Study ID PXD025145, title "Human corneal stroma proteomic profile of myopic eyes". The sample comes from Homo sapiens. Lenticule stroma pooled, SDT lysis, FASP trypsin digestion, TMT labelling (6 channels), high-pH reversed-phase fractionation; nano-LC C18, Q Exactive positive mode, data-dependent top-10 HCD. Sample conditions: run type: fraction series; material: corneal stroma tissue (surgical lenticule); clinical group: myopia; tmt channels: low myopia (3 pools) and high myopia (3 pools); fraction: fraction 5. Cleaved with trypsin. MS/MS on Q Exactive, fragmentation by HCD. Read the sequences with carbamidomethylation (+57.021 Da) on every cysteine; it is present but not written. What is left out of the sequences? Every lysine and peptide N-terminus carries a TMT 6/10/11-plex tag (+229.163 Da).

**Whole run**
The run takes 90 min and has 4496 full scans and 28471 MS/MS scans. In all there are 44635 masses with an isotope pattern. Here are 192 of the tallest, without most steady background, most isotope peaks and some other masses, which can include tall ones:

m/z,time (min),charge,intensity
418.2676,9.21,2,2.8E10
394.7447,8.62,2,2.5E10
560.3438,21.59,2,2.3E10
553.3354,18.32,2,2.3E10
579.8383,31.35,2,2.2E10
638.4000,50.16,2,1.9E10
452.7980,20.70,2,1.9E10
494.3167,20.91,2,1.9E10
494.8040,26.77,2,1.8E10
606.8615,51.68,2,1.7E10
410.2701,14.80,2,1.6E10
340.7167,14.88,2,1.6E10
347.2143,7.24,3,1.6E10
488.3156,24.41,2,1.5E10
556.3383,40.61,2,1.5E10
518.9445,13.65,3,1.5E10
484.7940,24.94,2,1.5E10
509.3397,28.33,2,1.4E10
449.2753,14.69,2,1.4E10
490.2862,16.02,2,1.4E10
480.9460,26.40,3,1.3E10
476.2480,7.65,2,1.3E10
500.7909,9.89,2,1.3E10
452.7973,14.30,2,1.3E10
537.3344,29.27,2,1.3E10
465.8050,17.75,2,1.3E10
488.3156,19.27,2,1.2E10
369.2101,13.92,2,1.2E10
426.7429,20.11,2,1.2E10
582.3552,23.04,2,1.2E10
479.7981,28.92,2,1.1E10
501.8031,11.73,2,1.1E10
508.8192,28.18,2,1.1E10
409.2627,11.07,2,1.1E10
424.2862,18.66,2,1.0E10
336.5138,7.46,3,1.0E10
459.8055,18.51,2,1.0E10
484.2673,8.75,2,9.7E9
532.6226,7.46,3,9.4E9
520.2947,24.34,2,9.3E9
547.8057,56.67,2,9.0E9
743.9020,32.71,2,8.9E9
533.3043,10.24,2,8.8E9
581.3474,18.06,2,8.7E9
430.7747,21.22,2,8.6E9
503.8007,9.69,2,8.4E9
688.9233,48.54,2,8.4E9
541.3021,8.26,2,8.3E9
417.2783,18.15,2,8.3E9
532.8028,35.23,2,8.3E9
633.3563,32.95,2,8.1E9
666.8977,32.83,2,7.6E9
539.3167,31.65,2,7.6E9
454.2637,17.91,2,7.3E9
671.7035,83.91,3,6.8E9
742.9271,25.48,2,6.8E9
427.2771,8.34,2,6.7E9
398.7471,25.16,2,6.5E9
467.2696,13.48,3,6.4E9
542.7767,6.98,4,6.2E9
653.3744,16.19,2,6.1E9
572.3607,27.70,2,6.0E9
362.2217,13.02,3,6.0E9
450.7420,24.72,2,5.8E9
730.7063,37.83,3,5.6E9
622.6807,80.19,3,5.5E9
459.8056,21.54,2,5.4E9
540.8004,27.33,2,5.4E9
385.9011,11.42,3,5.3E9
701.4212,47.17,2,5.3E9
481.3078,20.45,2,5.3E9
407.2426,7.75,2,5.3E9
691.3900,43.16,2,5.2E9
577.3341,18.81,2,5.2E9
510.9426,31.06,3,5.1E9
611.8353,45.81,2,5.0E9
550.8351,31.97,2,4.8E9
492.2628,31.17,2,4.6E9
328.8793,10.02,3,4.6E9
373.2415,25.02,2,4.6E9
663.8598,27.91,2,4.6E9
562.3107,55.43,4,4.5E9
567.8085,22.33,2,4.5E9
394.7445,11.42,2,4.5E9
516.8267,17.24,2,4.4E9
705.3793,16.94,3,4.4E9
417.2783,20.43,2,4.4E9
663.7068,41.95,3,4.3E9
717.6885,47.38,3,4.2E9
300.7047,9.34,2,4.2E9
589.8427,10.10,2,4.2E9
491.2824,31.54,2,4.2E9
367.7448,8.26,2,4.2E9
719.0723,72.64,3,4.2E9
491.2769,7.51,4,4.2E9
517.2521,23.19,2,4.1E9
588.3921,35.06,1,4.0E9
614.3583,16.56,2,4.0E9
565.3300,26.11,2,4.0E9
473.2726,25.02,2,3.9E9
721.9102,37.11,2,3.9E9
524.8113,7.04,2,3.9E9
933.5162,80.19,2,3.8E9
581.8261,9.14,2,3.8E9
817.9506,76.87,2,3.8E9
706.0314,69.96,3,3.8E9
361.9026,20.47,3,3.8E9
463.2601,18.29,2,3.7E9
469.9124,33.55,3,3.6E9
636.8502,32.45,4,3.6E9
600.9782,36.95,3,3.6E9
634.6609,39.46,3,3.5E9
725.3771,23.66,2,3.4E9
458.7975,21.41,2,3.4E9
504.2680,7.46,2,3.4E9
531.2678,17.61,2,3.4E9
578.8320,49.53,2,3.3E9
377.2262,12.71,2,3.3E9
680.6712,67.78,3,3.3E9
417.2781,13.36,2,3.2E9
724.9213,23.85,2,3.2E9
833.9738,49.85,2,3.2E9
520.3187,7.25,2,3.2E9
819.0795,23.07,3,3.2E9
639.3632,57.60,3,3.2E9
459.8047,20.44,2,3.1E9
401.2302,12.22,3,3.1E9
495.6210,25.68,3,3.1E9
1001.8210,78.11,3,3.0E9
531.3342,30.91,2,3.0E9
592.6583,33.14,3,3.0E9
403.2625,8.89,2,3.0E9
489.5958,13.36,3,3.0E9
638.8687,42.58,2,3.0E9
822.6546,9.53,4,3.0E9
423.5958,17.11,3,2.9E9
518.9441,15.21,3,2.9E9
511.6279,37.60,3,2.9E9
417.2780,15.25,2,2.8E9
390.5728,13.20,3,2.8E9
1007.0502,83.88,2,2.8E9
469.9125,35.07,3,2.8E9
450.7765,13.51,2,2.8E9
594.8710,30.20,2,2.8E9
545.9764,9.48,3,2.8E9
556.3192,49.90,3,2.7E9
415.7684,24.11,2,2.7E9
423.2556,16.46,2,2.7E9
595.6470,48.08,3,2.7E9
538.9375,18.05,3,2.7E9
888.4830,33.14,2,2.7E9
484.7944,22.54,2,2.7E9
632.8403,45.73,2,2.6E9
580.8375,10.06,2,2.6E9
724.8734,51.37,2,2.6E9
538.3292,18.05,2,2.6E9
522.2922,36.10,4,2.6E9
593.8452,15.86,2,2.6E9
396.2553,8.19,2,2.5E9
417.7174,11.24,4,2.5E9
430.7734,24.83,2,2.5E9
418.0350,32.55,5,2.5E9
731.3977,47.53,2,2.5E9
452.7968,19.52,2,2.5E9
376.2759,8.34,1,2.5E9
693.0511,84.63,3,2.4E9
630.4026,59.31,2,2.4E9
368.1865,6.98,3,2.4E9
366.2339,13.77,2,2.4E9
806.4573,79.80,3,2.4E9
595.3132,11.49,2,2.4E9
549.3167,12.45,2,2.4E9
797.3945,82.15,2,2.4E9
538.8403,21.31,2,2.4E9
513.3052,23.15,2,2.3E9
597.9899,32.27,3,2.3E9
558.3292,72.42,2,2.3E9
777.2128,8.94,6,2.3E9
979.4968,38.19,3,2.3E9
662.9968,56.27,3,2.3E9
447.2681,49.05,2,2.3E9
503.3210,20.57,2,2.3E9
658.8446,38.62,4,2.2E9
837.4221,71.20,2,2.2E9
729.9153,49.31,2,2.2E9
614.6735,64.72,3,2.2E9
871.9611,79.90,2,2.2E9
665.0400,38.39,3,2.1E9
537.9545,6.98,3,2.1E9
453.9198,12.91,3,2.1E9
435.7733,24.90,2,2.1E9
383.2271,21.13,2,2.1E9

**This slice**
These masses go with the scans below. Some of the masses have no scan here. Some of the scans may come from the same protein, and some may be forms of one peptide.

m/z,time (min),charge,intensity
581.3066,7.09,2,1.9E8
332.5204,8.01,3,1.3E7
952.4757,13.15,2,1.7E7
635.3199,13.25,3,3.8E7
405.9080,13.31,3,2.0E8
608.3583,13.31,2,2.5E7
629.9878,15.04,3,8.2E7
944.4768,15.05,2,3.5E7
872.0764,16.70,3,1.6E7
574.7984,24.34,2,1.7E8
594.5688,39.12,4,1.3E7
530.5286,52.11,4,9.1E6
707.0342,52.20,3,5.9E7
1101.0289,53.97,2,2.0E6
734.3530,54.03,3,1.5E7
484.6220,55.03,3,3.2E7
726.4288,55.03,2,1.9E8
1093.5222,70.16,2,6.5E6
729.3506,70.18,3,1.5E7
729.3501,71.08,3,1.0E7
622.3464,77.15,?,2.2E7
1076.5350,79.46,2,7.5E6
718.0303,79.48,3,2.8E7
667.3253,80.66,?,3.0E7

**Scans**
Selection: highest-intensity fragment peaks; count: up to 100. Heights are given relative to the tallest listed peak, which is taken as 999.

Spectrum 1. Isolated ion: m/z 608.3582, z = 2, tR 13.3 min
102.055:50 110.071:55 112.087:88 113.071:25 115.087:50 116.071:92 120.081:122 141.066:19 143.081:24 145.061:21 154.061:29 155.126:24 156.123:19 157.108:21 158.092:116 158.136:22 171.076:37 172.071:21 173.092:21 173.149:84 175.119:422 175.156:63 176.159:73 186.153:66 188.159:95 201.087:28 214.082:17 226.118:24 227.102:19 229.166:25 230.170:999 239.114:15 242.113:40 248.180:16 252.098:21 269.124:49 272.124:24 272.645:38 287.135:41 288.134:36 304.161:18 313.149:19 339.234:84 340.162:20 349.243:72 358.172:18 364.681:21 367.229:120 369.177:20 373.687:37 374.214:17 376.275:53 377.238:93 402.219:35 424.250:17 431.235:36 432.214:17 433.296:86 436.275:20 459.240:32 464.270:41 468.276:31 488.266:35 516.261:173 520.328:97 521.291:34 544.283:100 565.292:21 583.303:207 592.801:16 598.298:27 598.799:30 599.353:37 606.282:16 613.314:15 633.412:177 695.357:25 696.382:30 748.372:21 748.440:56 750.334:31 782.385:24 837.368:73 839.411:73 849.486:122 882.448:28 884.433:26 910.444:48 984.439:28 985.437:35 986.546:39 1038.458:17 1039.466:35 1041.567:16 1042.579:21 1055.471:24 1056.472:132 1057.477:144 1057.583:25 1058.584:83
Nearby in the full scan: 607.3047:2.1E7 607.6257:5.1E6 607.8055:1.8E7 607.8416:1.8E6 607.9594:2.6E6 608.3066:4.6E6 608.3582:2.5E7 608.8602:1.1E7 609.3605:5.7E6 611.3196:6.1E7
Peak annotations: 376.275: y1 +K, 433.296: y2 +G, 520.328: y3 +S, 633.412: y4 +L, 748.440: y5 +D, 849.486: y6 +T, 367.229: b1 +H, 468.276: b2 +T, 583.303: b3 +D, 696.382: b4 +L, 565.292: b3-H2O, 339.234: a1, 599.353: p-H2O^2+, 110.071: Imm-H, 230.170: intact tag
Top candidate: HTDLSGK, probability 99%
Source protein: Serum amyloid P-component (APCS, P02743)

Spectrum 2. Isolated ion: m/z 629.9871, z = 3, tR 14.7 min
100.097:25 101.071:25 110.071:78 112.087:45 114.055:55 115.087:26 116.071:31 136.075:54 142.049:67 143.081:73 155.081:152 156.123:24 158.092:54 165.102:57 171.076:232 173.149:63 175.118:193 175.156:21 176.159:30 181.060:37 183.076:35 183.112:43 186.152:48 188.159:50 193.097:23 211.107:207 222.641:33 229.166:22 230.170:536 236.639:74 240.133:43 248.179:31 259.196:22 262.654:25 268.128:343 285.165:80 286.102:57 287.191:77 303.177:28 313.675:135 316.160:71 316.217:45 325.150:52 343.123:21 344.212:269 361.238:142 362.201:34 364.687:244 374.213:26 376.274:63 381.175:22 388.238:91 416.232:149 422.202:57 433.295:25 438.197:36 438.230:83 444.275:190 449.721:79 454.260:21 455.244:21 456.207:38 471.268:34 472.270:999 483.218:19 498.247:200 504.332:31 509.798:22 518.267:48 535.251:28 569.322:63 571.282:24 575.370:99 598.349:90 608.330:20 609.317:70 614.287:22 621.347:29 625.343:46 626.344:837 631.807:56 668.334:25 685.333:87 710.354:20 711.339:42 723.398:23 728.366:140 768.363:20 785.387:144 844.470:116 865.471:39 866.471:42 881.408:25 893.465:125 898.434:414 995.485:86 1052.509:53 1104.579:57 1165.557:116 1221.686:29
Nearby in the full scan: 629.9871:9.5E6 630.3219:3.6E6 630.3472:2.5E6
Peak annotations: 175.118: y1 +R, 303.177: y3 +GA, 374.213: y4 +A, 518.267: y6 +GS, 316.160: y7^2+ +P(ox), 728.366: y8 +P, 364.687: y8^2+, 785.387: y9 +G, 898.434: y10 +P(ox), 449.721: y10^2+, 995.485: y11 +P, 498.247: y11^2+, 1052.509: y12 +G, 1165.557: y13 +P(ox), 631.807: y14^2+ +P, 344.212: b1 +N, 472.270: b2 +Q, 569.322: b3 +P, 626.344: b4 +G, 723.398: b5 +P, 893.465: b7 +P(ox)G, 158.092: y1-NH3, 285.165: y3-H2O, 614.287: y7-NH3, 710.354: y8-H2O, 711.339: y8-NH3, 768.363: y9-NH3, 881.408: y10-NH3, 454.260: b2-H2O, 455.244: b2-NH3, 608.330: b4-H2O, 609.317: b4-NH3, 316.217: a1, 444.275: a2, 598.349: a4, 865.471: a7, 143.081: P(ox)G-CO internal, 155.081: PG internal, 171.076: P(ox)G internal, 183.112: PP(ox)-CO internal, 211.107: PP(ox) internal, 268.128: GPP(ox) internal, 325.150: GPP(ox)G internal, 381.175: P(ox)GPP(ox) internal, 422.202: PGPP(ox)G internal, 438.197: P(ox)GPP(ox)G internal, 483.218: PP(ox)GSAG internal, 535.251: PP(ox)GPP(ox)G internal, 101.071: Imm-Q, 112.087: Imm-R-NH3, 230.170: intact tag, 866.471: a7 M+1
Top candidate: NQPGPP(ox)GPP(ox)GPP(ox)GSAGAR, probability 90%
Source protein: Collagen alpha-1(XII) chain (COL12A1, Q99715)

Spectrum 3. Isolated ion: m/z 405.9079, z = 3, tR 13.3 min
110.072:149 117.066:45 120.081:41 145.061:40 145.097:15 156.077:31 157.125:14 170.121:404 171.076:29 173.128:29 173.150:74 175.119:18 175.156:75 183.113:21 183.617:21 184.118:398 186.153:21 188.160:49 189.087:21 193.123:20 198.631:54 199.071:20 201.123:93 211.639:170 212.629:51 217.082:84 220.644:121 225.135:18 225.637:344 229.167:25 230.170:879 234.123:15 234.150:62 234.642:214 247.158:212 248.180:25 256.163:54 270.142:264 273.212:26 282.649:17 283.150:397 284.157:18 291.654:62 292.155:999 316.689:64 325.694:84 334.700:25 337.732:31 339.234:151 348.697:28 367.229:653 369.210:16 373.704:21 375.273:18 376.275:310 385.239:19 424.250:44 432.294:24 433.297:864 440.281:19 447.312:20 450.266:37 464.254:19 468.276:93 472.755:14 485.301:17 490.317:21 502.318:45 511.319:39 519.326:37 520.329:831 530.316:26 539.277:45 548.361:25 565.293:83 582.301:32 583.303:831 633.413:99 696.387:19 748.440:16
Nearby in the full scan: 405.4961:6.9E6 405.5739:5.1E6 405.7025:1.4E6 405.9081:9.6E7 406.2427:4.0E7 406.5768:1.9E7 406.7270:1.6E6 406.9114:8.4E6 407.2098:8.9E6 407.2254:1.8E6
The same neutral mass as scan 1, in a different charge state and at about the same time. Shared peaks include scan 1's b2, b3, b4, y1, y2, y3, y4 and y5.
Peak annotations: 376.275: y1 +K, 433.297: y2 +G, 520.329: y3 +S, 633.413: y4 +L, 748.440: y5 +D, 367.229: b1 +H, 184.118: b1^2+, 468.276: b2 +T, 234.642: b2^2+, 583.303: b3 +D, 292.155: b3^2+, 696.387: b4 +L, 348.697: b4^2+, 502.318: y3-H2O, 450.266: b2-H2O, 225.637: b2-H2O^2+, 565.293: b3-H2O, 283.150: b3-H2O^2+, 339.234: a1, 440.281: a2, 117.066: SG-CO internal, 145.061: SG internal, 173.128: LS-CO internal, 183.113: LS-H2O internal, 189.087: TD-CO internal, 199.071: TD-H2O internal, 201.123: LS internal, 217.082: TD internal, 110.072: Imm-H, 230.170: intact tag
Top candidate: HTDLSGK, probability 99%
Source protein: Serum amyloid P-component (APCS, P02743)

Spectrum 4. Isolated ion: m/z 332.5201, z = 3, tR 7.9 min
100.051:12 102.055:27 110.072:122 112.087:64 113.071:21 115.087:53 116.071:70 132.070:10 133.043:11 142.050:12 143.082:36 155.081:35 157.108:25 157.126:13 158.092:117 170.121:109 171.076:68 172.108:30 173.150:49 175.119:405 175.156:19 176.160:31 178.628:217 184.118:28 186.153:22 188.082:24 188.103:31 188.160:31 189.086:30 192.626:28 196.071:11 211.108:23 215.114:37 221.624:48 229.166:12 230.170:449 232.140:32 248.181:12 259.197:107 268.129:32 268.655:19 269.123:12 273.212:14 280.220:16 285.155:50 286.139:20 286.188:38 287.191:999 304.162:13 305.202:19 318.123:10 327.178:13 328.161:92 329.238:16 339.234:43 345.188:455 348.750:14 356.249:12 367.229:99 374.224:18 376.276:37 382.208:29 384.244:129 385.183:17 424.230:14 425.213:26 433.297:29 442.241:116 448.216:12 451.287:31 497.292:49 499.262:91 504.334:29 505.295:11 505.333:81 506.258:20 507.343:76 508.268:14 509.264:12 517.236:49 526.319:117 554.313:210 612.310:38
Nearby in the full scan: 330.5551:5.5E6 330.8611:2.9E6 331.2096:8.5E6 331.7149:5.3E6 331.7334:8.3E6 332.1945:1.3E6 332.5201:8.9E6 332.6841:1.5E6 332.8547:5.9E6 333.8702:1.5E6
Peak annotations: 175.119: y1 +R, 232.140: y2 +G, 345.188: y3 +P(ox), 442.241: y4 +P, 221.624: y4^2+, 499.262: y5 +G, 612.310: y6 +P(ox), 287.191: b1 +G, 384.244: b2 +P, 497.292: b3 +P(ox), 554.313: b4 +G, 157.108: y1-H2O, 158.092: y1-NH3, 215.114: y2-NH3, 327.178: y3-H2O, 328.161: y3-NH3, 424.230: y4-H2O, 425.213: y4-NH3, 259.197: a1, 356.249: a2, 526.319: a4, 143.082: P(ox)G-CO internal, 155.081: GP internal, 171.076: P(ox)G internal, 211.108: PP(ox) internal, 268.129: PP(ox)G internal, 112.087: Imm-R-NH3, 230.170: intact tag
Top candidate: GPP(ox)GPP(ox)GR, probability 75%
Source protein: Collagen alpha-1(XII) chain (COL12A1, Q99715) (or a close relative), if the peptide is right

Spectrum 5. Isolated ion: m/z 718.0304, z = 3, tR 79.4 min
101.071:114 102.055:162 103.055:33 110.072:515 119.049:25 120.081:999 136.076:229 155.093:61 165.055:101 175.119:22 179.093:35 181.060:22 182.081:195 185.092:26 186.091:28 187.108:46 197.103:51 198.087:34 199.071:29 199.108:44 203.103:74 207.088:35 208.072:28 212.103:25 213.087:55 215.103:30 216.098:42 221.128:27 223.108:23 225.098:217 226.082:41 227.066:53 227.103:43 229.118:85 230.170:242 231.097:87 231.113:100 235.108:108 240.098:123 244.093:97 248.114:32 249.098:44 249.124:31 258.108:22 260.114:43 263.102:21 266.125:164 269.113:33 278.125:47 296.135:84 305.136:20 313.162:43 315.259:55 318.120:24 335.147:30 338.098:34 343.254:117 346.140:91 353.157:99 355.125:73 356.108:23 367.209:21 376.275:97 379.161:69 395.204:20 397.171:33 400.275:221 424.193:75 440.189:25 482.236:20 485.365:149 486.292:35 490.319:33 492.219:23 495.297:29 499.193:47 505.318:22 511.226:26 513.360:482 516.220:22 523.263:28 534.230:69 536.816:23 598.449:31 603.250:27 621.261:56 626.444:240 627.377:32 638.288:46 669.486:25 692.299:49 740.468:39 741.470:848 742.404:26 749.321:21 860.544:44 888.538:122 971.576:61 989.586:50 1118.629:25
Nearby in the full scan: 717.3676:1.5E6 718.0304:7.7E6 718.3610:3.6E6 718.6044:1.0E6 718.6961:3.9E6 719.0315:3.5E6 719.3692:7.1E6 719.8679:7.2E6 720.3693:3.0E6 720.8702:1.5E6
Peak annotations: 182.081: y1 +Y, 269.113: y2 +S, 397.171: y3 +Q, 534.230: y4 +H, 621.261: y5 +S, 692.299: y6 +A, 343.254: b1 +L, 400.275: b2 +G, 513.360: b3 +I, 626.444: b4 +L, 741.470: b5 +D, 888.538: b6 +F, 989.586: b7 +T, 1118.629: b8 +E, 379.161: y3-H2O, 516.220: y4-H2O, 603.250: y5-H2O, 971.576: b7-H2O, 315.259: a1, 485.365: a3, 598.449: a4, 860.544: a6, 187.108: DV-CO internal, 197.103: SH-CO internal, 198.087: QS-H2O internal, 203.103: TE-CO internal, 207.088: SH-H2O internal, 213.087: TE-H2O internal, 215.103: DV internal, 216.098: QS internal, 221.128: FT-CO internal, 225.098: SH internal, 229.118: LD internal, 231.097: TE internal, 231.113: FT-H2O internal, 235.108: DF-CO internal, 240.098: EQ-H2O internal, 244.093: QD internal, 249.124: FT internal, 258.108: EQ internal, 263.102: DF internal, 266.125: HQ internal, 278.125: ASH-H2O internal, 296.135: ASH internal, 335.147: SHQ-H2O internal, 353.157: SHQ internal, 395.204: VASH internal, 424.193: ASHQ internal, 440.189: SHQS internal, 101.071: Imm-Q, 102.055: Imm-E, 110.072: Imm-H, 120.081: Imm-F, 136.076: Imm-Y, 230.170: intact tag
Top candidate: LGILDFTEQDVASHQSY, probability 99%
Source protein: Hematopoietic progenitor cell antigen CD34 (CD34, P28906)

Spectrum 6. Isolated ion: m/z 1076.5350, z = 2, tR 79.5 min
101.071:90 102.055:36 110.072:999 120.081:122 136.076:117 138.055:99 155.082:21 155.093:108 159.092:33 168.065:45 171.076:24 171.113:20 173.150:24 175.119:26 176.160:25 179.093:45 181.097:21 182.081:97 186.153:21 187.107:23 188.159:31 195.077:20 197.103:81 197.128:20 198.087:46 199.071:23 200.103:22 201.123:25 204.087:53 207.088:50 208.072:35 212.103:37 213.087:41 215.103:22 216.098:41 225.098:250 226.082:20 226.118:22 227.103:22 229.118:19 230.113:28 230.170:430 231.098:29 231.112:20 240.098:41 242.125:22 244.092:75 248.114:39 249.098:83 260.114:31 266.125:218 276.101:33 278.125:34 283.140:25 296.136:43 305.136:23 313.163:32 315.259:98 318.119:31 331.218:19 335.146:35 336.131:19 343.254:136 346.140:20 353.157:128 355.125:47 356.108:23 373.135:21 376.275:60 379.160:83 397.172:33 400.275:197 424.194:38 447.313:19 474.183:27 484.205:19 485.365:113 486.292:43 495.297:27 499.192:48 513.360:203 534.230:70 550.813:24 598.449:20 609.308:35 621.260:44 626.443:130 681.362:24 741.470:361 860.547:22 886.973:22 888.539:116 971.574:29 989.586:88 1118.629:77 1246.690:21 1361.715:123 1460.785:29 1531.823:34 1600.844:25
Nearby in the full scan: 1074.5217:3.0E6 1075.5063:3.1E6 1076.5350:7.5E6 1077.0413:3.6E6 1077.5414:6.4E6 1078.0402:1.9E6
Same neutral mass as scan 5, in a different charge state and at about the same time. Shared peaks include scan 5's b5, b6, b7, b8, y1, y3, y4 and y5.
Peak annotations: 182.081: y1 +Y, 397.172: y3 +QS, 534.230: y4 +H, 621.260: y5 +S, 343.254: b1 +L, 400.275: b2 +G, 513.360: b3 +I, 626.443: b4 +L, 741.470: b5 +D, 888.539: b6 +F, 989.586: b7 +T, 1118.629: b8 +E, 1246.690: b9 +Q, 1361.715: b10 +D, 1460.785: b11 +V, 1531.823: b12 +A, 379.160: y3-H2O, 971.574: b7-H2O, 1600.844: b13-H2O, 315.259: a1, 485.365: a3, 598.449: a4, 860.547: a6, 171.113: GI internal, 187.107: DV-CO internal, 197.103: SH-CO internal, 198.087: QS-H2O internal, 201.123: LD-CO internal, 207.088: SH-H2O internal, 213.087: TE-H2O internal, 215.103: DV internal, 216.098: QS internal, 225.098: SH internal, 229.118: LD internal, 231.098: TE internal, 244.092: QD internal, 266.125: HQ internal, 278.125: ASH-H2O internal, 296.136: ASH internal, 335.146: SHQ-H2O internal, 353.157: SHQ internal, 355.125: EQD-H2O internal, 373.135: EQD internal, 424.194: ASHQ internal, 474.183: TEQD internal, 101.071: Imm-Q, 102.055: Imm-E, 110.072: Imm-H, 120.081: Imm-F, 136.076: Imm-Y, 230.170: intact tag
Top candidate: LGILDFTEQDVASHQSY, probability 90%
Source protein: Hematopoietic progenitor cell antigen CD34 (CD34, P28906)

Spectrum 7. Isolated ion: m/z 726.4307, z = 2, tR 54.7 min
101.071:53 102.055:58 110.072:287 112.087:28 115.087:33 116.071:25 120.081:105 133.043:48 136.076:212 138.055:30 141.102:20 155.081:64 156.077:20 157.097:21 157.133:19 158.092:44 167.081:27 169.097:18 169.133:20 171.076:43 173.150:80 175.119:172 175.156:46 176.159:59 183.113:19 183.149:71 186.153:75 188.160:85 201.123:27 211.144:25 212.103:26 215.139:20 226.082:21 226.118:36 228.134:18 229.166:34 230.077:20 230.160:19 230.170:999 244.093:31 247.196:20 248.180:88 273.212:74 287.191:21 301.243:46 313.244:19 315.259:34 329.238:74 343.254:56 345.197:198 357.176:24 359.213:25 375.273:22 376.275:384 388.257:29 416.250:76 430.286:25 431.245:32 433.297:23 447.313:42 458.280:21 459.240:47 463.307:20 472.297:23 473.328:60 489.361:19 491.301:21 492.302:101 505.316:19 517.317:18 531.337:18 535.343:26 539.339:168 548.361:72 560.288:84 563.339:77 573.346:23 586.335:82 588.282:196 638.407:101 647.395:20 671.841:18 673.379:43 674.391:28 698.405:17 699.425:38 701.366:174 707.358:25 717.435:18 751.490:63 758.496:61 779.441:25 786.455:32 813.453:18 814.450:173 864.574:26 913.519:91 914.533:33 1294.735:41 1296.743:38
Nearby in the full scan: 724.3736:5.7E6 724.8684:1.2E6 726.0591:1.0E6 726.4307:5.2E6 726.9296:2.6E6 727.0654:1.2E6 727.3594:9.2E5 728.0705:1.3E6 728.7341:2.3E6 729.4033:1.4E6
Peak annotations: 376.275: y1 +K, 539.339: y2 +Y, 638.407: y3 +V, 751.490: y4 +L, 864.574: y5 +L, 345.197: b1 +D, 459.240: b2 +N, 588.282: b3 +E, 701.366: b4 +L, 814.450: b5 +L, 913.519: b6 +V, 431.245: a2, 560.288: a3, 786.455: a5, 357.176: NEL internal, 102.055: Imm-E, 136.076: Imm-Y, 230.170: intact tag
Top candidate: DNELLVYK, probability 99%
Source protein: Serum amyloid P-component (APCS, P02743)

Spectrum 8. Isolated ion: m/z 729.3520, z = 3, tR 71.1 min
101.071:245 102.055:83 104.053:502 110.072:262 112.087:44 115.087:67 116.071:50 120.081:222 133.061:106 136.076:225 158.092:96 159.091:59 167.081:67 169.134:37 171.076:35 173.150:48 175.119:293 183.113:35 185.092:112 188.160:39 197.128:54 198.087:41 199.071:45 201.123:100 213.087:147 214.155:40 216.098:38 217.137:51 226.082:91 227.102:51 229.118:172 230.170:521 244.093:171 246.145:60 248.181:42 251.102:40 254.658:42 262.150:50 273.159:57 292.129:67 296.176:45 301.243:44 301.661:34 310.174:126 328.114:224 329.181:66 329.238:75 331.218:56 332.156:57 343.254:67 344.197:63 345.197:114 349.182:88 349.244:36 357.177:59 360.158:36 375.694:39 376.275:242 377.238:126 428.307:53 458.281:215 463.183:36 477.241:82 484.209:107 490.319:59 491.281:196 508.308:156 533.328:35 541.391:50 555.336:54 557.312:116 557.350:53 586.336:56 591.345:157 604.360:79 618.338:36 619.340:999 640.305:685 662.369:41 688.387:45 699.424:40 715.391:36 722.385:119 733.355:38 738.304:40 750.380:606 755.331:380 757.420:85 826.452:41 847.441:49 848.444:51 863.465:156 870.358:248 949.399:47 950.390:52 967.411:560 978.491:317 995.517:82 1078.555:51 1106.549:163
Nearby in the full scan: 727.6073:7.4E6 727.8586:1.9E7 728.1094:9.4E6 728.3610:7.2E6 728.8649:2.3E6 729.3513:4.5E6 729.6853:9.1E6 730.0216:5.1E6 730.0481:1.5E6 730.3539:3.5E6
Peak annotations: 175.119: y1 +R, 262.150: y2 +S, 349.182: y3 +S, 477.241: y4 +Q, 640.305: y5 +Y, 755.331: y6 +D, 870.358: y7 +N(deam), 967.411: y8 +P, 484.209: y8^2+, 377.238: b1 +F, 491.281: b2 +N, 619.340: b3 +Q, 750.380: b4 +M, 863.465: b5 +L, 978.491: b6 +N(deam), 1106.549: b7 +Q, 158.092: y1-NH3, 332.156: y3-NH3, 738.304: y6-NH3, 949.399: y8-H2O, 950.390: y8-NH3, 733.355: b4-NH3, 349.244: a1, 591.345: a3, 722.385: a4, 1078.555: a7, 185.092: PN(deam)-CO internal, 198.087: QS-H2O internal, 201.123: LN(deam)-CO internal, 213.087: PN(deam) internal, 216.098: QS internal, 229.118: LN(deam) internal, 244.093: N(deam)Q internal, 292.129: YQ internal, 328.114: PN(deam)D internal, 357.177: LN(deam)Q internal, 360.158: MLN(deam) internal, 101.071: Imm-Q, 104.053: Imm-M, 112.087: Imm-R-NH3, 120.081: Imm-F, 136.076: Imm-Y, 230.170: intact tag
Top candidate: FNQMLN(deam)QIPN(deam)DYQSSR, probability 98%
Source protein: Collagen alpha-1(XII) chain (COL12A1, Q99715)

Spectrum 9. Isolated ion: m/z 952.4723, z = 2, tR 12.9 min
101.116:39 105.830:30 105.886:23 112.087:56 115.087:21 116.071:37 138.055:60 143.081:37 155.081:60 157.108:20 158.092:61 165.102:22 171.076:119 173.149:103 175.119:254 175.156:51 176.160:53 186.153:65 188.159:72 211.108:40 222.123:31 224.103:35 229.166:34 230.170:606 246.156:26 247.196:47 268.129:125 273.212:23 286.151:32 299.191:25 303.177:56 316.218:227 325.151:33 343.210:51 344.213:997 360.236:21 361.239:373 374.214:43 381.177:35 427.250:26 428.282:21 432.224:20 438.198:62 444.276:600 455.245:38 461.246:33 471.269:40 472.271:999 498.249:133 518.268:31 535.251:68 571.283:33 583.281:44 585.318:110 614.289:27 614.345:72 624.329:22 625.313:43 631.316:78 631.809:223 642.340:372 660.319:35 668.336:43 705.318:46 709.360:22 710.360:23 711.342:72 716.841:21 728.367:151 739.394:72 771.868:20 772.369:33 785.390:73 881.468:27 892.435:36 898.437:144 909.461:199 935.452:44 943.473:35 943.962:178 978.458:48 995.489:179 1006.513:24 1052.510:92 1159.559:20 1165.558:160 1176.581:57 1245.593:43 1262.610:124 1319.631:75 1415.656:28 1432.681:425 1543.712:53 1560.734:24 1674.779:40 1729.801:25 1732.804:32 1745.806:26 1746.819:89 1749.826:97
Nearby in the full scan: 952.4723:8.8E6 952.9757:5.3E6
Against scan 2, this peptide measures about 15.99 Da heavier. Shared peaks include scan 2's y8, y9, y10, y11, y11^2+, y12, y13 and y14^2+. Moved by the same mass: that scan's b3 to 585.318, b4 to 642.340, b5 to 739.394, b7 to 909.461.
Peak annotations: 175.119: y1 +R, 246.156: y2 +A, 303.177: y3 +G, 374.214: y4 +A, 461.246: y5 +S, 518.268: y6 +G, 631.316: y7 +P(ox), 728.367: y8 +P, 785.390: y9 +G, 898.437: y10 +P(ox), 995.489: y11 +P, 498.249: y11^2+, 1052.510: y12 +G, 1165.558: y13 +P(ox), 583.281: y13^2+, 1262.610: y14 +P, 631.809: y14^2+, 1319.631: y15 +G, 660.319: y15^2+, 1432.681: y16 +P(ox), 716.841: y16^2+, 1560.734: y17 +Q, 344.213: b1 +N, 472.271: b2 +Q, 585.318: b3 +P(ox), 642.340: b4 +G, 739.394: b5 +P, 909.461: b7 +P(ox)G, 1006.513: b8 +P, 1176.581: b10 +P(ox)G, 157.108: y1-H2O, 158.092: y1-NH3, 286.151: y3-NH3, 614.289: y7-NH3, 710.360: y8-H2O, 711.342: y8-NH3, 978.458: y11-NH3, 1245.593: y14-NH3, 1415.656: y16-NH3, 1543.712: y17-NH3, 771.868: y17-H2O^2+, 455.245: b2-NH3, 624.329: b4-H2O, 625.313: b4-NH3, 892.435: b7-NH3, 1159.559: b10-NH3, 316.218: a1, 444.276: a2, 614.345: a4, 881.468: a7, 943.473: p-H2O^2+, 943.962: p-NH3^2+, 143.081: P(ox)G-CO internal, 155.081: GP internal, 171.076: P(ox)G internal, 211.108: PP(ox) internal, 268.129: P(ox)GP internal, 325.151: GPP(ox)G internal, 381.177: P(ox)GPP(ox) internal, 438.198: P(ox)GPP(ox)G internal, 535.251: P(ox)GPP(ox)GP internal, 112.087: Imm-R-NH3, 230.170: intact tag, 772.369: y17-H2O^2+ M+1
Top candidate: NQP(ox)GPP(ox)GPP(ox)GPP(ox)GSAGAR, probability 90%
Source protein: Collagen alpha-1(XII) chain (COL12A1, Q99715)

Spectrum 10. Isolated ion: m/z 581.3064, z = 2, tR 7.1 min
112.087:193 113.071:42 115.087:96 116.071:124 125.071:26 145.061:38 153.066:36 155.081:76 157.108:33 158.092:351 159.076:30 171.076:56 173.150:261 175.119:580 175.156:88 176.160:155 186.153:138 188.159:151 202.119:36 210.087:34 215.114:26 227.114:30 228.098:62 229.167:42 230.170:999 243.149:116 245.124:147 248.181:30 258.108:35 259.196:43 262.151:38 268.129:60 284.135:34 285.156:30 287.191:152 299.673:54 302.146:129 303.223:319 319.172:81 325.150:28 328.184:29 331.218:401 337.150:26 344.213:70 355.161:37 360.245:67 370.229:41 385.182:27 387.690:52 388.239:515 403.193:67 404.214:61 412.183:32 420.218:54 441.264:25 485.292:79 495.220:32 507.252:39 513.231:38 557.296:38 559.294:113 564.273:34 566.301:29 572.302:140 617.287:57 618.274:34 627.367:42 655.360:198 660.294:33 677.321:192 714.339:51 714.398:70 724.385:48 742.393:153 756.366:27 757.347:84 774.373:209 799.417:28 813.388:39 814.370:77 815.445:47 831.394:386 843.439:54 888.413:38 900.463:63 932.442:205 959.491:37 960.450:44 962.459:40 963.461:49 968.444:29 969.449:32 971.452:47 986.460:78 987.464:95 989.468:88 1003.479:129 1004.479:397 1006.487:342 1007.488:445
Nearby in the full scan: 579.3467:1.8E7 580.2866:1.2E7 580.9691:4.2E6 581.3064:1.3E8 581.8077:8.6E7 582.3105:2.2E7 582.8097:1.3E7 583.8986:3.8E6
Peak annotations: 175.119: y1 +R, 262.151: y2 +S, 319.172: y3 +G, 420.218: y4 +T, 507.252: y5 +S, 564.273: y6 +G, 677.321: y7 +P(ox), 774.373: y8 +P, 387.690: y8^2+, 831.394: y9 +G, 331.218: b1 +T, 388.239: b2 +G, 485.292: b3 +P, 655.360: b5 +P(ox)G, 742.393: b6 +S, 843.439: b7 +T, 900.463: b8 +G, 157.108: y1-H2O, 158.092: y1-NH3, 245.124: y2-NH3, 302.146: y3-NH3, 403.193: y4-NH3, 660.294: y7-NH3, 756.366: y8-H2O, 757.347: y8-NH3, 813.388: y9-H2O, 814.370: y9-NH3, 370.229: b2-H2O, 724.385: b6-H2O, 303.223: a1, 360.245: a2, 627.367: a5, 714.398: a6, 815.445: a7, 572.302: p-H2O^2+, 145.061: GS internal, 155.081: GP internal, 159.076: TG internal, 171.076: P(ox)G internal, 258.108: P(ox)GS internal, 268.129: GPP(ox) internal, 325.150: GPP(ox)G internal, 355.161: PP(ox)GS internal, 513.231: PP(ox)GSTG internal, 112.087: Imm-R-NH3, 230.170: intact tag
Top candidate: TGPP(ox)GSTGSR, probability 90%
Source protein: Collagen alpha-1(XII) chain (COL12A1, Q99715)

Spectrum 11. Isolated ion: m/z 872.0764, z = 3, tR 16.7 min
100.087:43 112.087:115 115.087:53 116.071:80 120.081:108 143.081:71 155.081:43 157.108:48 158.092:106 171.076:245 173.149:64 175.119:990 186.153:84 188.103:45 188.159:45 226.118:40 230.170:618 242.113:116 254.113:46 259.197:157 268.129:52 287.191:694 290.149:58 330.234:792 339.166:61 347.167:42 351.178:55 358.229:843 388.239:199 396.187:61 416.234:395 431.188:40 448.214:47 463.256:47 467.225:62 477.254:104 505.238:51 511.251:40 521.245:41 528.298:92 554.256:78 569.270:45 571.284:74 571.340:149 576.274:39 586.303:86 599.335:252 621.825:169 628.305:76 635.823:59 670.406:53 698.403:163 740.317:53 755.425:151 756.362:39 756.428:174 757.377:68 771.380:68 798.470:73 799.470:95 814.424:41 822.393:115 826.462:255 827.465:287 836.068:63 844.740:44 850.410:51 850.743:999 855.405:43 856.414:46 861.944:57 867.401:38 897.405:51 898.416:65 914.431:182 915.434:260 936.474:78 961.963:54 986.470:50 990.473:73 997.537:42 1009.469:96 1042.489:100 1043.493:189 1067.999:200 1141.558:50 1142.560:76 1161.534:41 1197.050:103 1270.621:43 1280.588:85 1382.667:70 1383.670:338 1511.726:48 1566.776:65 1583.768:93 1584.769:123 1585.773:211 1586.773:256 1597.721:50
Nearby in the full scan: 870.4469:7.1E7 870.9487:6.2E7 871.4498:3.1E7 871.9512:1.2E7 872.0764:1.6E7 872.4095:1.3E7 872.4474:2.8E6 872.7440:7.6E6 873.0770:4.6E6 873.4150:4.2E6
Peak annotations: 175.119: y1 +R, 571.284: y5, 628.305: y6 +G, 756.362: y7 +Q, 287.191: b1 +G, 416.234: b2 +E, 586.303: b4 +P(ox)G, 477.254: b8^2+, 635.823: b11^2+ +P(ox)GF, 771.380: b14^2+ +P(ox)GT, 856.414: b16^2+ +P(ox)G, 157.108: y1-H2O, 158.092: y1-NH3, 554.256: y5-NH3, 1009.469: y10-CH4SO, 1280.588: y13-CH4SO, 1597.721: y16-CH4SO, 936.474: b8-NH3, 259.197: a1, 388.239: a2, 850.743: p-CH4SO^3+, 268.129: P(ox)GP internal, 396.187: QGPP(ox) internal, 112.087: Imm-R-NH3, 120.081: Imm-F, 230.170: intact tag
Top candidate: GEP(ox)GPGGRP(ox)GFP(ox)GTP(ox)GM(ox)QGPP(ox)GER, probability 65%
Source protein: Collagen alpha-1(XII) chain (COL12A1, Q99715), if the peptide is right

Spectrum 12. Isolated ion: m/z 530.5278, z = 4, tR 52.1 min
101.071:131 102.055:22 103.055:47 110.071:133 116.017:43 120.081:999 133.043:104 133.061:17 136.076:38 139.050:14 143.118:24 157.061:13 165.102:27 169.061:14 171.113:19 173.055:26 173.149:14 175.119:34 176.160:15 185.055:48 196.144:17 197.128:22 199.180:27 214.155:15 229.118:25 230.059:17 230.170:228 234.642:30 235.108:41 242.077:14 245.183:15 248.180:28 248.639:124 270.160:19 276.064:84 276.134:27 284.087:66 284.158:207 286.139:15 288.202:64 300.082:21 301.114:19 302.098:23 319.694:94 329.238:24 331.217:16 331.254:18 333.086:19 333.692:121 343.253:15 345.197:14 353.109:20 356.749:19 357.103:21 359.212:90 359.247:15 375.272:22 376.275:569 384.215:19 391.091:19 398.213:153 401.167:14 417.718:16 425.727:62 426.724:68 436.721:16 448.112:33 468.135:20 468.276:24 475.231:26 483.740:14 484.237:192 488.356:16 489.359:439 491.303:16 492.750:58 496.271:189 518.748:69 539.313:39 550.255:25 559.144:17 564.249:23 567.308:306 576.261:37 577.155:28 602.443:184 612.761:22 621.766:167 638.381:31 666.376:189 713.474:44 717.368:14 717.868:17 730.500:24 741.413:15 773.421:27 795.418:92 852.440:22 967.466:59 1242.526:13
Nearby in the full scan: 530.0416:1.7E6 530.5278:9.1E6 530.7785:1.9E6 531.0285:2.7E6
Peak annotations: 376.275: y1 +K, 489.359: y2 +L, 245.183: y2^2+, 602.443: y3 +L, 730.500: y4 +Q, 359.212: b1 +E, 496.271: b2 +H, 248.639: b2^2+, 567.308: b3 +A, 284.158: b3^2+, 666.376: b4 +V, 333.692: b4^2+, 795.418: b5 +E, 398.213: b5^2+, 852.440: b6 +G, 426.724: b6^2+, 967.466: b7 +D, 484.237: b7^2+, 564.249: b8^2+ +C, 1242.526: b9 +D, 621.766: b9^2+, 359.247: y1-NH3, 713.474: y4-NH3, 417.718: b6-H2O^2+, 475.231: b7-H2O^2+, 612.761: b9-H2O^2+, 331.217: a1, 468.276: a2, 539.313: a3, 638.381: a4, 143.118: AV-CO internal, 171.113: AV internal, 173.055: GD internal, 229.118: VE internal, 276.064: DC internal, 276.134: FQ internal, 284.087: EGD-H2O internal, 286.139: VEG internal, 302.098: EGD internal, 333.086: GDC internal, 391.091: DCD internal, 401.167: VEGD internal, 448.112: GDCD internal, 101.071: Imm-Q, 102.055: Imm-E, 110.071: Imm-H, 120.081: Imm-F, 133.043: Imm-C(cam), 230.170: intact tag
Top candidate: EHAVEGDCDFQLLK, probability 99%
Source protein: Alpha-2-HS-glycoprotein (AHSG, P02765)

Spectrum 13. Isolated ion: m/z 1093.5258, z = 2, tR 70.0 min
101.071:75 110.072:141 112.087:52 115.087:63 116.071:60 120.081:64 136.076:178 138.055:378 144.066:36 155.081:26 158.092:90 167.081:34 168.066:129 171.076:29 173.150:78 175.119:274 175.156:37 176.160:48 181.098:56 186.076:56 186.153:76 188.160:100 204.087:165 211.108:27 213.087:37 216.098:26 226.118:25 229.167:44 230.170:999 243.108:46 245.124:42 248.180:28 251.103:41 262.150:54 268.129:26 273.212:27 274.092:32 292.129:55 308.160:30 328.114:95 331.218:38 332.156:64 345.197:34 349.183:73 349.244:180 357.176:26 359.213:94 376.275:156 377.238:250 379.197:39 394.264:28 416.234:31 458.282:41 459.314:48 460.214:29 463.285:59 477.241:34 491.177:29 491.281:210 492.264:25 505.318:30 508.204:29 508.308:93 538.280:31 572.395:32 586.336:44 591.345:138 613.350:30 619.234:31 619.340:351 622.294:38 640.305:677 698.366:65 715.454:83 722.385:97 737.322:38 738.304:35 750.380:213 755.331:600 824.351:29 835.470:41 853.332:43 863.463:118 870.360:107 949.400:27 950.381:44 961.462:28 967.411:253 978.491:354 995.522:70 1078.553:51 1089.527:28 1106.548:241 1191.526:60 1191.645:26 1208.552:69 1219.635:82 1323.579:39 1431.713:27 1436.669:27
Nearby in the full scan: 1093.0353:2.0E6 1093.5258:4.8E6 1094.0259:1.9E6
Same neutral mass as scan 8, in a different charge state. Recurring here: scan 8's y1, y2, y3, y4, y5, y6, y7 and y8.
Peak annotations: 175.119: y1 +R, 262.150: y2 +S, 349.183: y3 +S, 477.241: y4 +Q, 640.305: y5 +Y, 755.331: y6 +D, 870.360: y7 +N(deam), 967.411: y8 +P, 1208.552: y10 +QI, 1323.579: y11 +N(deam), 1436.669: y12 +L, 377.238: b1 +F, 491.281: b2 +N, 619.340: b3 +Q, 750.380: b4 +M, 863.463: b5 +L, 978.491: b6 +N(deam), 1106.548: b7 +Q, 1219.635: b8 +I, 1431.713: b10 +PN(deam), 158.092: y1-NH3, 245.124: y2-NH3, 332.156: y3-NH3, 460.214: y4-NH3, 622.294: y5-H2O, 737.322: y6-H2O, 738.304: y6-NH3, 853.332: y7-NH3, 949.400: y8-H2O, 950.381: y8-NH3, 1191.526: y10-NH3, 961.462: b6-NH3, 1089.527: b7-NH3, 349.244: a1, 463.285: a2, 591.345: a3, 722.385: a4, 835.470: a5, 1078.553: a7, 1191.645: a8, 213.087: PN(deam) internal, 216.098: QS internal, 243.108: NQ internal, 292.129: YQ internal, 328.114: PN(deam)D internal, 357.176: LN(deam)Q internal, 491.177: PN(deam)DY internal, 619.234: PN(deam)DYQ internal, 101.071: Imm-Q, 112.087: Imm-R-NH3, 120.081: Imm-F, 136.076: Imm-Y, 230.170: intact tag
Top candidate: FNQMLN(deam)QIPN(deam)DYQSSR, probability 99%
Source protein: Collagen alpha-1(XII) chain (COL12A1, Q99715)

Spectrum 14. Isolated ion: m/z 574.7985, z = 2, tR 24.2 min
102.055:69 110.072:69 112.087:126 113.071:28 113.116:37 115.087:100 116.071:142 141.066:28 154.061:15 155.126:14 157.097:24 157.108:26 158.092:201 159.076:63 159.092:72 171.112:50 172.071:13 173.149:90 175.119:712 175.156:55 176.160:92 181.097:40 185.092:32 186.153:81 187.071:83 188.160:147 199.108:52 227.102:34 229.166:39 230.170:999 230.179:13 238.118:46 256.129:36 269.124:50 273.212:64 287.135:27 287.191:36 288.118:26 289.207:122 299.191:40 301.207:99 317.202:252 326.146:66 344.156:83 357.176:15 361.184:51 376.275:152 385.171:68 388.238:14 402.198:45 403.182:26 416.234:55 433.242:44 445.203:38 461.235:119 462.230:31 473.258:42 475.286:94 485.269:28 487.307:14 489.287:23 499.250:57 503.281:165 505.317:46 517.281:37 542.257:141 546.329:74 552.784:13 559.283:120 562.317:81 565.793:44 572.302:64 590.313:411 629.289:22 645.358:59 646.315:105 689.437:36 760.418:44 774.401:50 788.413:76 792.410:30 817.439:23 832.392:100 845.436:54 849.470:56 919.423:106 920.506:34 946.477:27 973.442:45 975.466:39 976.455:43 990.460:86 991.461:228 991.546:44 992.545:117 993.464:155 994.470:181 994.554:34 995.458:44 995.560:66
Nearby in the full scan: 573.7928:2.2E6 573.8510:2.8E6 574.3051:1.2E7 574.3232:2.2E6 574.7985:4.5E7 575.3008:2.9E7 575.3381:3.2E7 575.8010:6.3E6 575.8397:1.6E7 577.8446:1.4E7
Peak annotations: 175.119: y1 +R, 361.184: y3 +GE, 462.230: y4 +T, 559.283: y5 +P, 646.315: y6 +S, 832.392: y7 +W, 317.202: b1 +S, 503.281: b2 +W, 590.313: b3 +S, 788.413: b5 +PT, 845.436: b6 +G, 157.108: y1-H2O, 158.092: y1-NH3, 287.135: y2-NH3, 344.156: y3-NH3, 445.203: y4-NH3, 542.257: y5-NH3, 629.289: y6-NH3, 485.269: b2-H2O, 572.302: b3-H2O, 289.207: a1, 475.286: a2, 562.317: a3, 760.418: a5, 817.439: a6, 565.793: p-H2O^2+, 238.118: PTG-H2O internal, 256.129: PTG internal, 288.118: TGE internal, 385.171: PTGE internal, 102.055: Imm-E, 112.087: Imm-R-NH3, 159.092: Imm-W, 230.170: intact tag
Top candidate: SWSPTGER, probability 99%
Source protein: Hematopoietic progenitor cell antigen CD34 (CD34, P28906)

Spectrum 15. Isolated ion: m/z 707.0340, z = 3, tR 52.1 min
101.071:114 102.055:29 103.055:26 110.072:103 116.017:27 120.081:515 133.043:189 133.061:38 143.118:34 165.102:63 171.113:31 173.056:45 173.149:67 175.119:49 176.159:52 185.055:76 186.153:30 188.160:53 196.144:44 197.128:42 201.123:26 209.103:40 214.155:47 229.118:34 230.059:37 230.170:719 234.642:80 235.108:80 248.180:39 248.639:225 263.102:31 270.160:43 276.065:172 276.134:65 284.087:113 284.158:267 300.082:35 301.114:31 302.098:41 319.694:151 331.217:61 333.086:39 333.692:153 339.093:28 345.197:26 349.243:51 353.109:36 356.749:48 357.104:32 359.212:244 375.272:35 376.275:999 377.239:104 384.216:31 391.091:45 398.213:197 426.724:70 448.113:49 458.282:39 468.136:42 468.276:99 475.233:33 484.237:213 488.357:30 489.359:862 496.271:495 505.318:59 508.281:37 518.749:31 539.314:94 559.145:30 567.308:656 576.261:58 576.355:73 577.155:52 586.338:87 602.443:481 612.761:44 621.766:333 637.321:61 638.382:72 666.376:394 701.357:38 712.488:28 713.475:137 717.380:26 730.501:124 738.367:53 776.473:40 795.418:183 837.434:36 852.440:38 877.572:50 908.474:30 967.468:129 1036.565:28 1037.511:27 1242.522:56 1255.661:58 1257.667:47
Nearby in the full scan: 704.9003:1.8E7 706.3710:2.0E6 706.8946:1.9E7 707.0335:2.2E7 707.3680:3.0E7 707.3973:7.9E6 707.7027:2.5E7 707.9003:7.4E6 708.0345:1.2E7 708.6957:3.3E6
The same neutral mass as scan 12, at another charge and at about the same time. Shared peaks include that scan's b7, b7^2+, b9, b9^2+, y1, y2, y3 and y4.
Peak annotations: 376.275: y1 +K, 489.359: y2 +L, 602.443: y3 +L, 730.501: y4 +Q, 877.572: y5 +F, 359.212: b1 +E, 496.271: b2 +H, 248.639: b2^2+, 567.308: b3 +A, 284.158: b3^2+, 666.376: b4 +V, 333.692: b4^2+, 795.418: b5 +E, 398.213: b5^2+, 852.440: b6 +G, 426.724: b6^2+, 967.468: b7 +D, 484.237: b7^2+, 1242.522: b9 +CD, 621.766: b9^2+, 712.488: y4-H2O, 713.475: y4-NH3, 475.233: b7-H2O^2+, 612.761: b9-H2O^2+, 331.217: a1, 468.276: a2, 539.314: a3, 638.382: a4, 701.357: p-NH3^3+, 143.118: AV-CO internal, 171.113: AV internal, 173.056: GD internal, 201.123: VE-CO internal, 209.103: HA internal, 229.118: VE internal, 235.108: DF-CO internal, 263.102: DF internal, 276.065: DC internal, 276.134: FQ internal, 284.087: EGD-H2O internal, 302.098: EGD internal, 333.086: GDC internal, 391.091: DCD internal, 448.113: GDCD internal, 101.071: Imm-Q, 102.055: Imm-E, 110.072: Imm-H, 120.081: Imm-F, 133.043: Imm-C(cam), 230.170: intact tag
Top candidate: EHAVEGDCDFQLLK, probability 99%
Source protein: Alpha-2-HS-glycoprotein (AHSG, P02765)
Looks chimeric with: FMETVAEK/2 at m/z 706.90, with 505.318: y2, 508.281: b2, 576.355: y3, 637.321: b3, 738.367: b4, 776.473: y5, 837.434: b5, 908.474: b6, 1037.511: b7

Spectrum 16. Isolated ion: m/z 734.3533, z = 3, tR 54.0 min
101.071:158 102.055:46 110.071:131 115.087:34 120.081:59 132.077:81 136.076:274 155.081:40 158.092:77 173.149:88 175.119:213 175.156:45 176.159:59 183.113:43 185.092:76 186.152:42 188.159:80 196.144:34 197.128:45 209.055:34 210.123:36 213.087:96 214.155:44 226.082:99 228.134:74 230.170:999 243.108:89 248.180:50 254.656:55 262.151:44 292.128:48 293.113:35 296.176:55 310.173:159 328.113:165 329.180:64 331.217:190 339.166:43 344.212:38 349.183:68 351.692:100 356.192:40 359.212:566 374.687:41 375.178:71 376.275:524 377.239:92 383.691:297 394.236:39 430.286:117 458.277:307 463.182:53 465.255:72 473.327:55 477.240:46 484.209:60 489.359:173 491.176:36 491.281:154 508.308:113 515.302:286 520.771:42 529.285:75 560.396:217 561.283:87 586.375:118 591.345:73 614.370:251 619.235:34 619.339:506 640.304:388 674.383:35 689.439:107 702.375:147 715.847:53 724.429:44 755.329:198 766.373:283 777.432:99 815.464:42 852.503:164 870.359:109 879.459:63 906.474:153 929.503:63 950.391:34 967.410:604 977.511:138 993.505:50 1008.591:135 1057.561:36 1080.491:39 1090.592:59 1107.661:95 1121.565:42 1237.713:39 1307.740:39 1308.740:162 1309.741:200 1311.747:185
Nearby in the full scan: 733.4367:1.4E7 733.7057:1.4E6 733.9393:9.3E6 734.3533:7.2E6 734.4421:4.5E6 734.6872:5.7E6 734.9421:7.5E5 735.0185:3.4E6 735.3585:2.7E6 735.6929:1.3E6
Relative to scan 13, the neutral mass is about 15.00 Da heavier. Recurring here: that scan's y1, y2, y3, y4, y5, y6, y7 and y8. Shifted by that mass: that scan's b6 to 993.505, b7 to 1121.565.
Peak annotations: 175.119: y1 +R, 262.151: y2 +S, 349.183: y3 +S, 477.240: y4 +Q, 640.304: y5 +Y, 755.329: y6 +D, 870.359: y7 +N(deam), 967.410: y8 +P, 484.209: y8^2+, 1080.491: y9 +I, 377.239: b1 +F, 491.281: b2 +N, 619.339: b3 +Q, 766.373: b4 +M(ox), 879.459: b5 +L, 993.505: b6 +N, 1121.565: b7 +Q, 158.092: y1-NH3, 950.391: y8-NH3, 702.375: b4-CH4SO, 815.464: b5-CH4SO, 929.503: b6-CH4SO, 1057.561: b7-CH4SO, 591.345: a3, 328.113: PN(deam)D internal, 356.192: LNQ internal, 491.176: PN(deam)DY internal, 619.235: PN(deam)DYQ internal, 101.071: Imm-Q, 120.081: Imm-F, 136.076: Imm-Y, 230.170: intact tag
Top candidate: FNQM(ox)LNQIPN(deam)DYQSSR, probability 99%
Source protein: Collagen alpha-1(XII) chain (COL12A1, Q99715)

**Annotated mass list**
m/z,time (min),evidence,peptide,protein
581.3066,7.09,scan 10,TGPP(ox)GSTGSR,COL12A1
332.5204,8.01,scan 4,GPP(ox)GPP(ox)GR (uncertain),"COL12A1 (or a close relative), if the peptide is right"
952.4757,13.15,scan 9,NQP(ox)GPP(ox)GPP(ox)GPP(ox)GSAGAR,COL12A1
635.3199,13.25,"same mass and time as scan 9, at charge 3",NQP(ox)GPP(ox)GPP(ox)GPP(ox)GSAGAR,COL12A1
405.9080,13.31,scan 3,HTDLSGK,APCS
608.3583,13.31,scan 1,HTDLSGK,APCS
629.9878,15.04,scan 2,NQPGPP(ox)GPP(ox)GPP(ox)GSAGAR,COL12A1
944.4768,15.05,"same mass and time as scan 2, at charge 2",NQPGPP(ox)GPP(ox)GPP(ox)GSAGAR,COL12A1
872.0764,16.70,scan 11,GEP(ox)GPGGRP(ox)GFP(ox)GTP(ox)GM(ox)QGPP(ox)GER (uncertain),"COL12A1, if the peptide is right"
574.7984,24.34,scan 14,SWSPTGER,CD34
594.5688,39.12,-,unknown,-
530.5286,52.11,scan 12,EHAVEGDCDFQLLK,AHSG
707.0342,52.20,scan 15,EHAVEGDCDFQLLK,AHSG
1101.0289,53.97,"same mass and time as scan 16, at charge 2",FNQM(ox)LNQIPN(deam)DYQSSR,COL12A1
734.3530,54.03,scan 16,FNQM(ox)LNQIPN(deam)DYQSSR,COL12A1
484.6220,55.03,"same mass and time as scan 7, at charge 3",DNELLVYK,APCS
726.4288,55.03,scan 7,DNELLVYK,APCS
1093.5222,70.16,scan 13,FNQMLN(deam)QIPN(deam)DYQSSR,COL12A1
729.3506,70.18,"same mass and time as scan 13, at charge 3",FNQMLN(deam)QIPN(deam)DYQSSR,COL12A1
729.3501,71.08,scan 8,FNQMLN(deam)QIPN(deam)DYQSSR,COL12A1
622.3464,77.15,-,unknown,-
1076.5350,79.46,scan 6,LGILDFTEQDVASHQSY,CD34
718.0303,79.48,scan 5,LGILDFTEQDVASHQSY,CD34
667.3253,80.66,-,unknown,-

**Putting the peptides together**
- Scans 1, 3 and 7: 2 peptides of Serum amyloid P-component (APCS, P02743). These scans cover residues 20-26 and 77-84 of its 223 residues.
- Scans 2, 8, 9, 10, 13 and 16: 3 peptides of Collagen alpha-1(XII) chain (COL12A1, Q99715). These scans cover residues 2923-2956 and 3011-3020 of its 3063 residues. Scans 4 and 11 may belong here too.
- Scans 5, 6 and 14: 2 peptides of Hematopoietic progenitor cell antigen CD34 (CD34, P28906). These scans cover residues 270-286 and 316-323 of its 385 residues.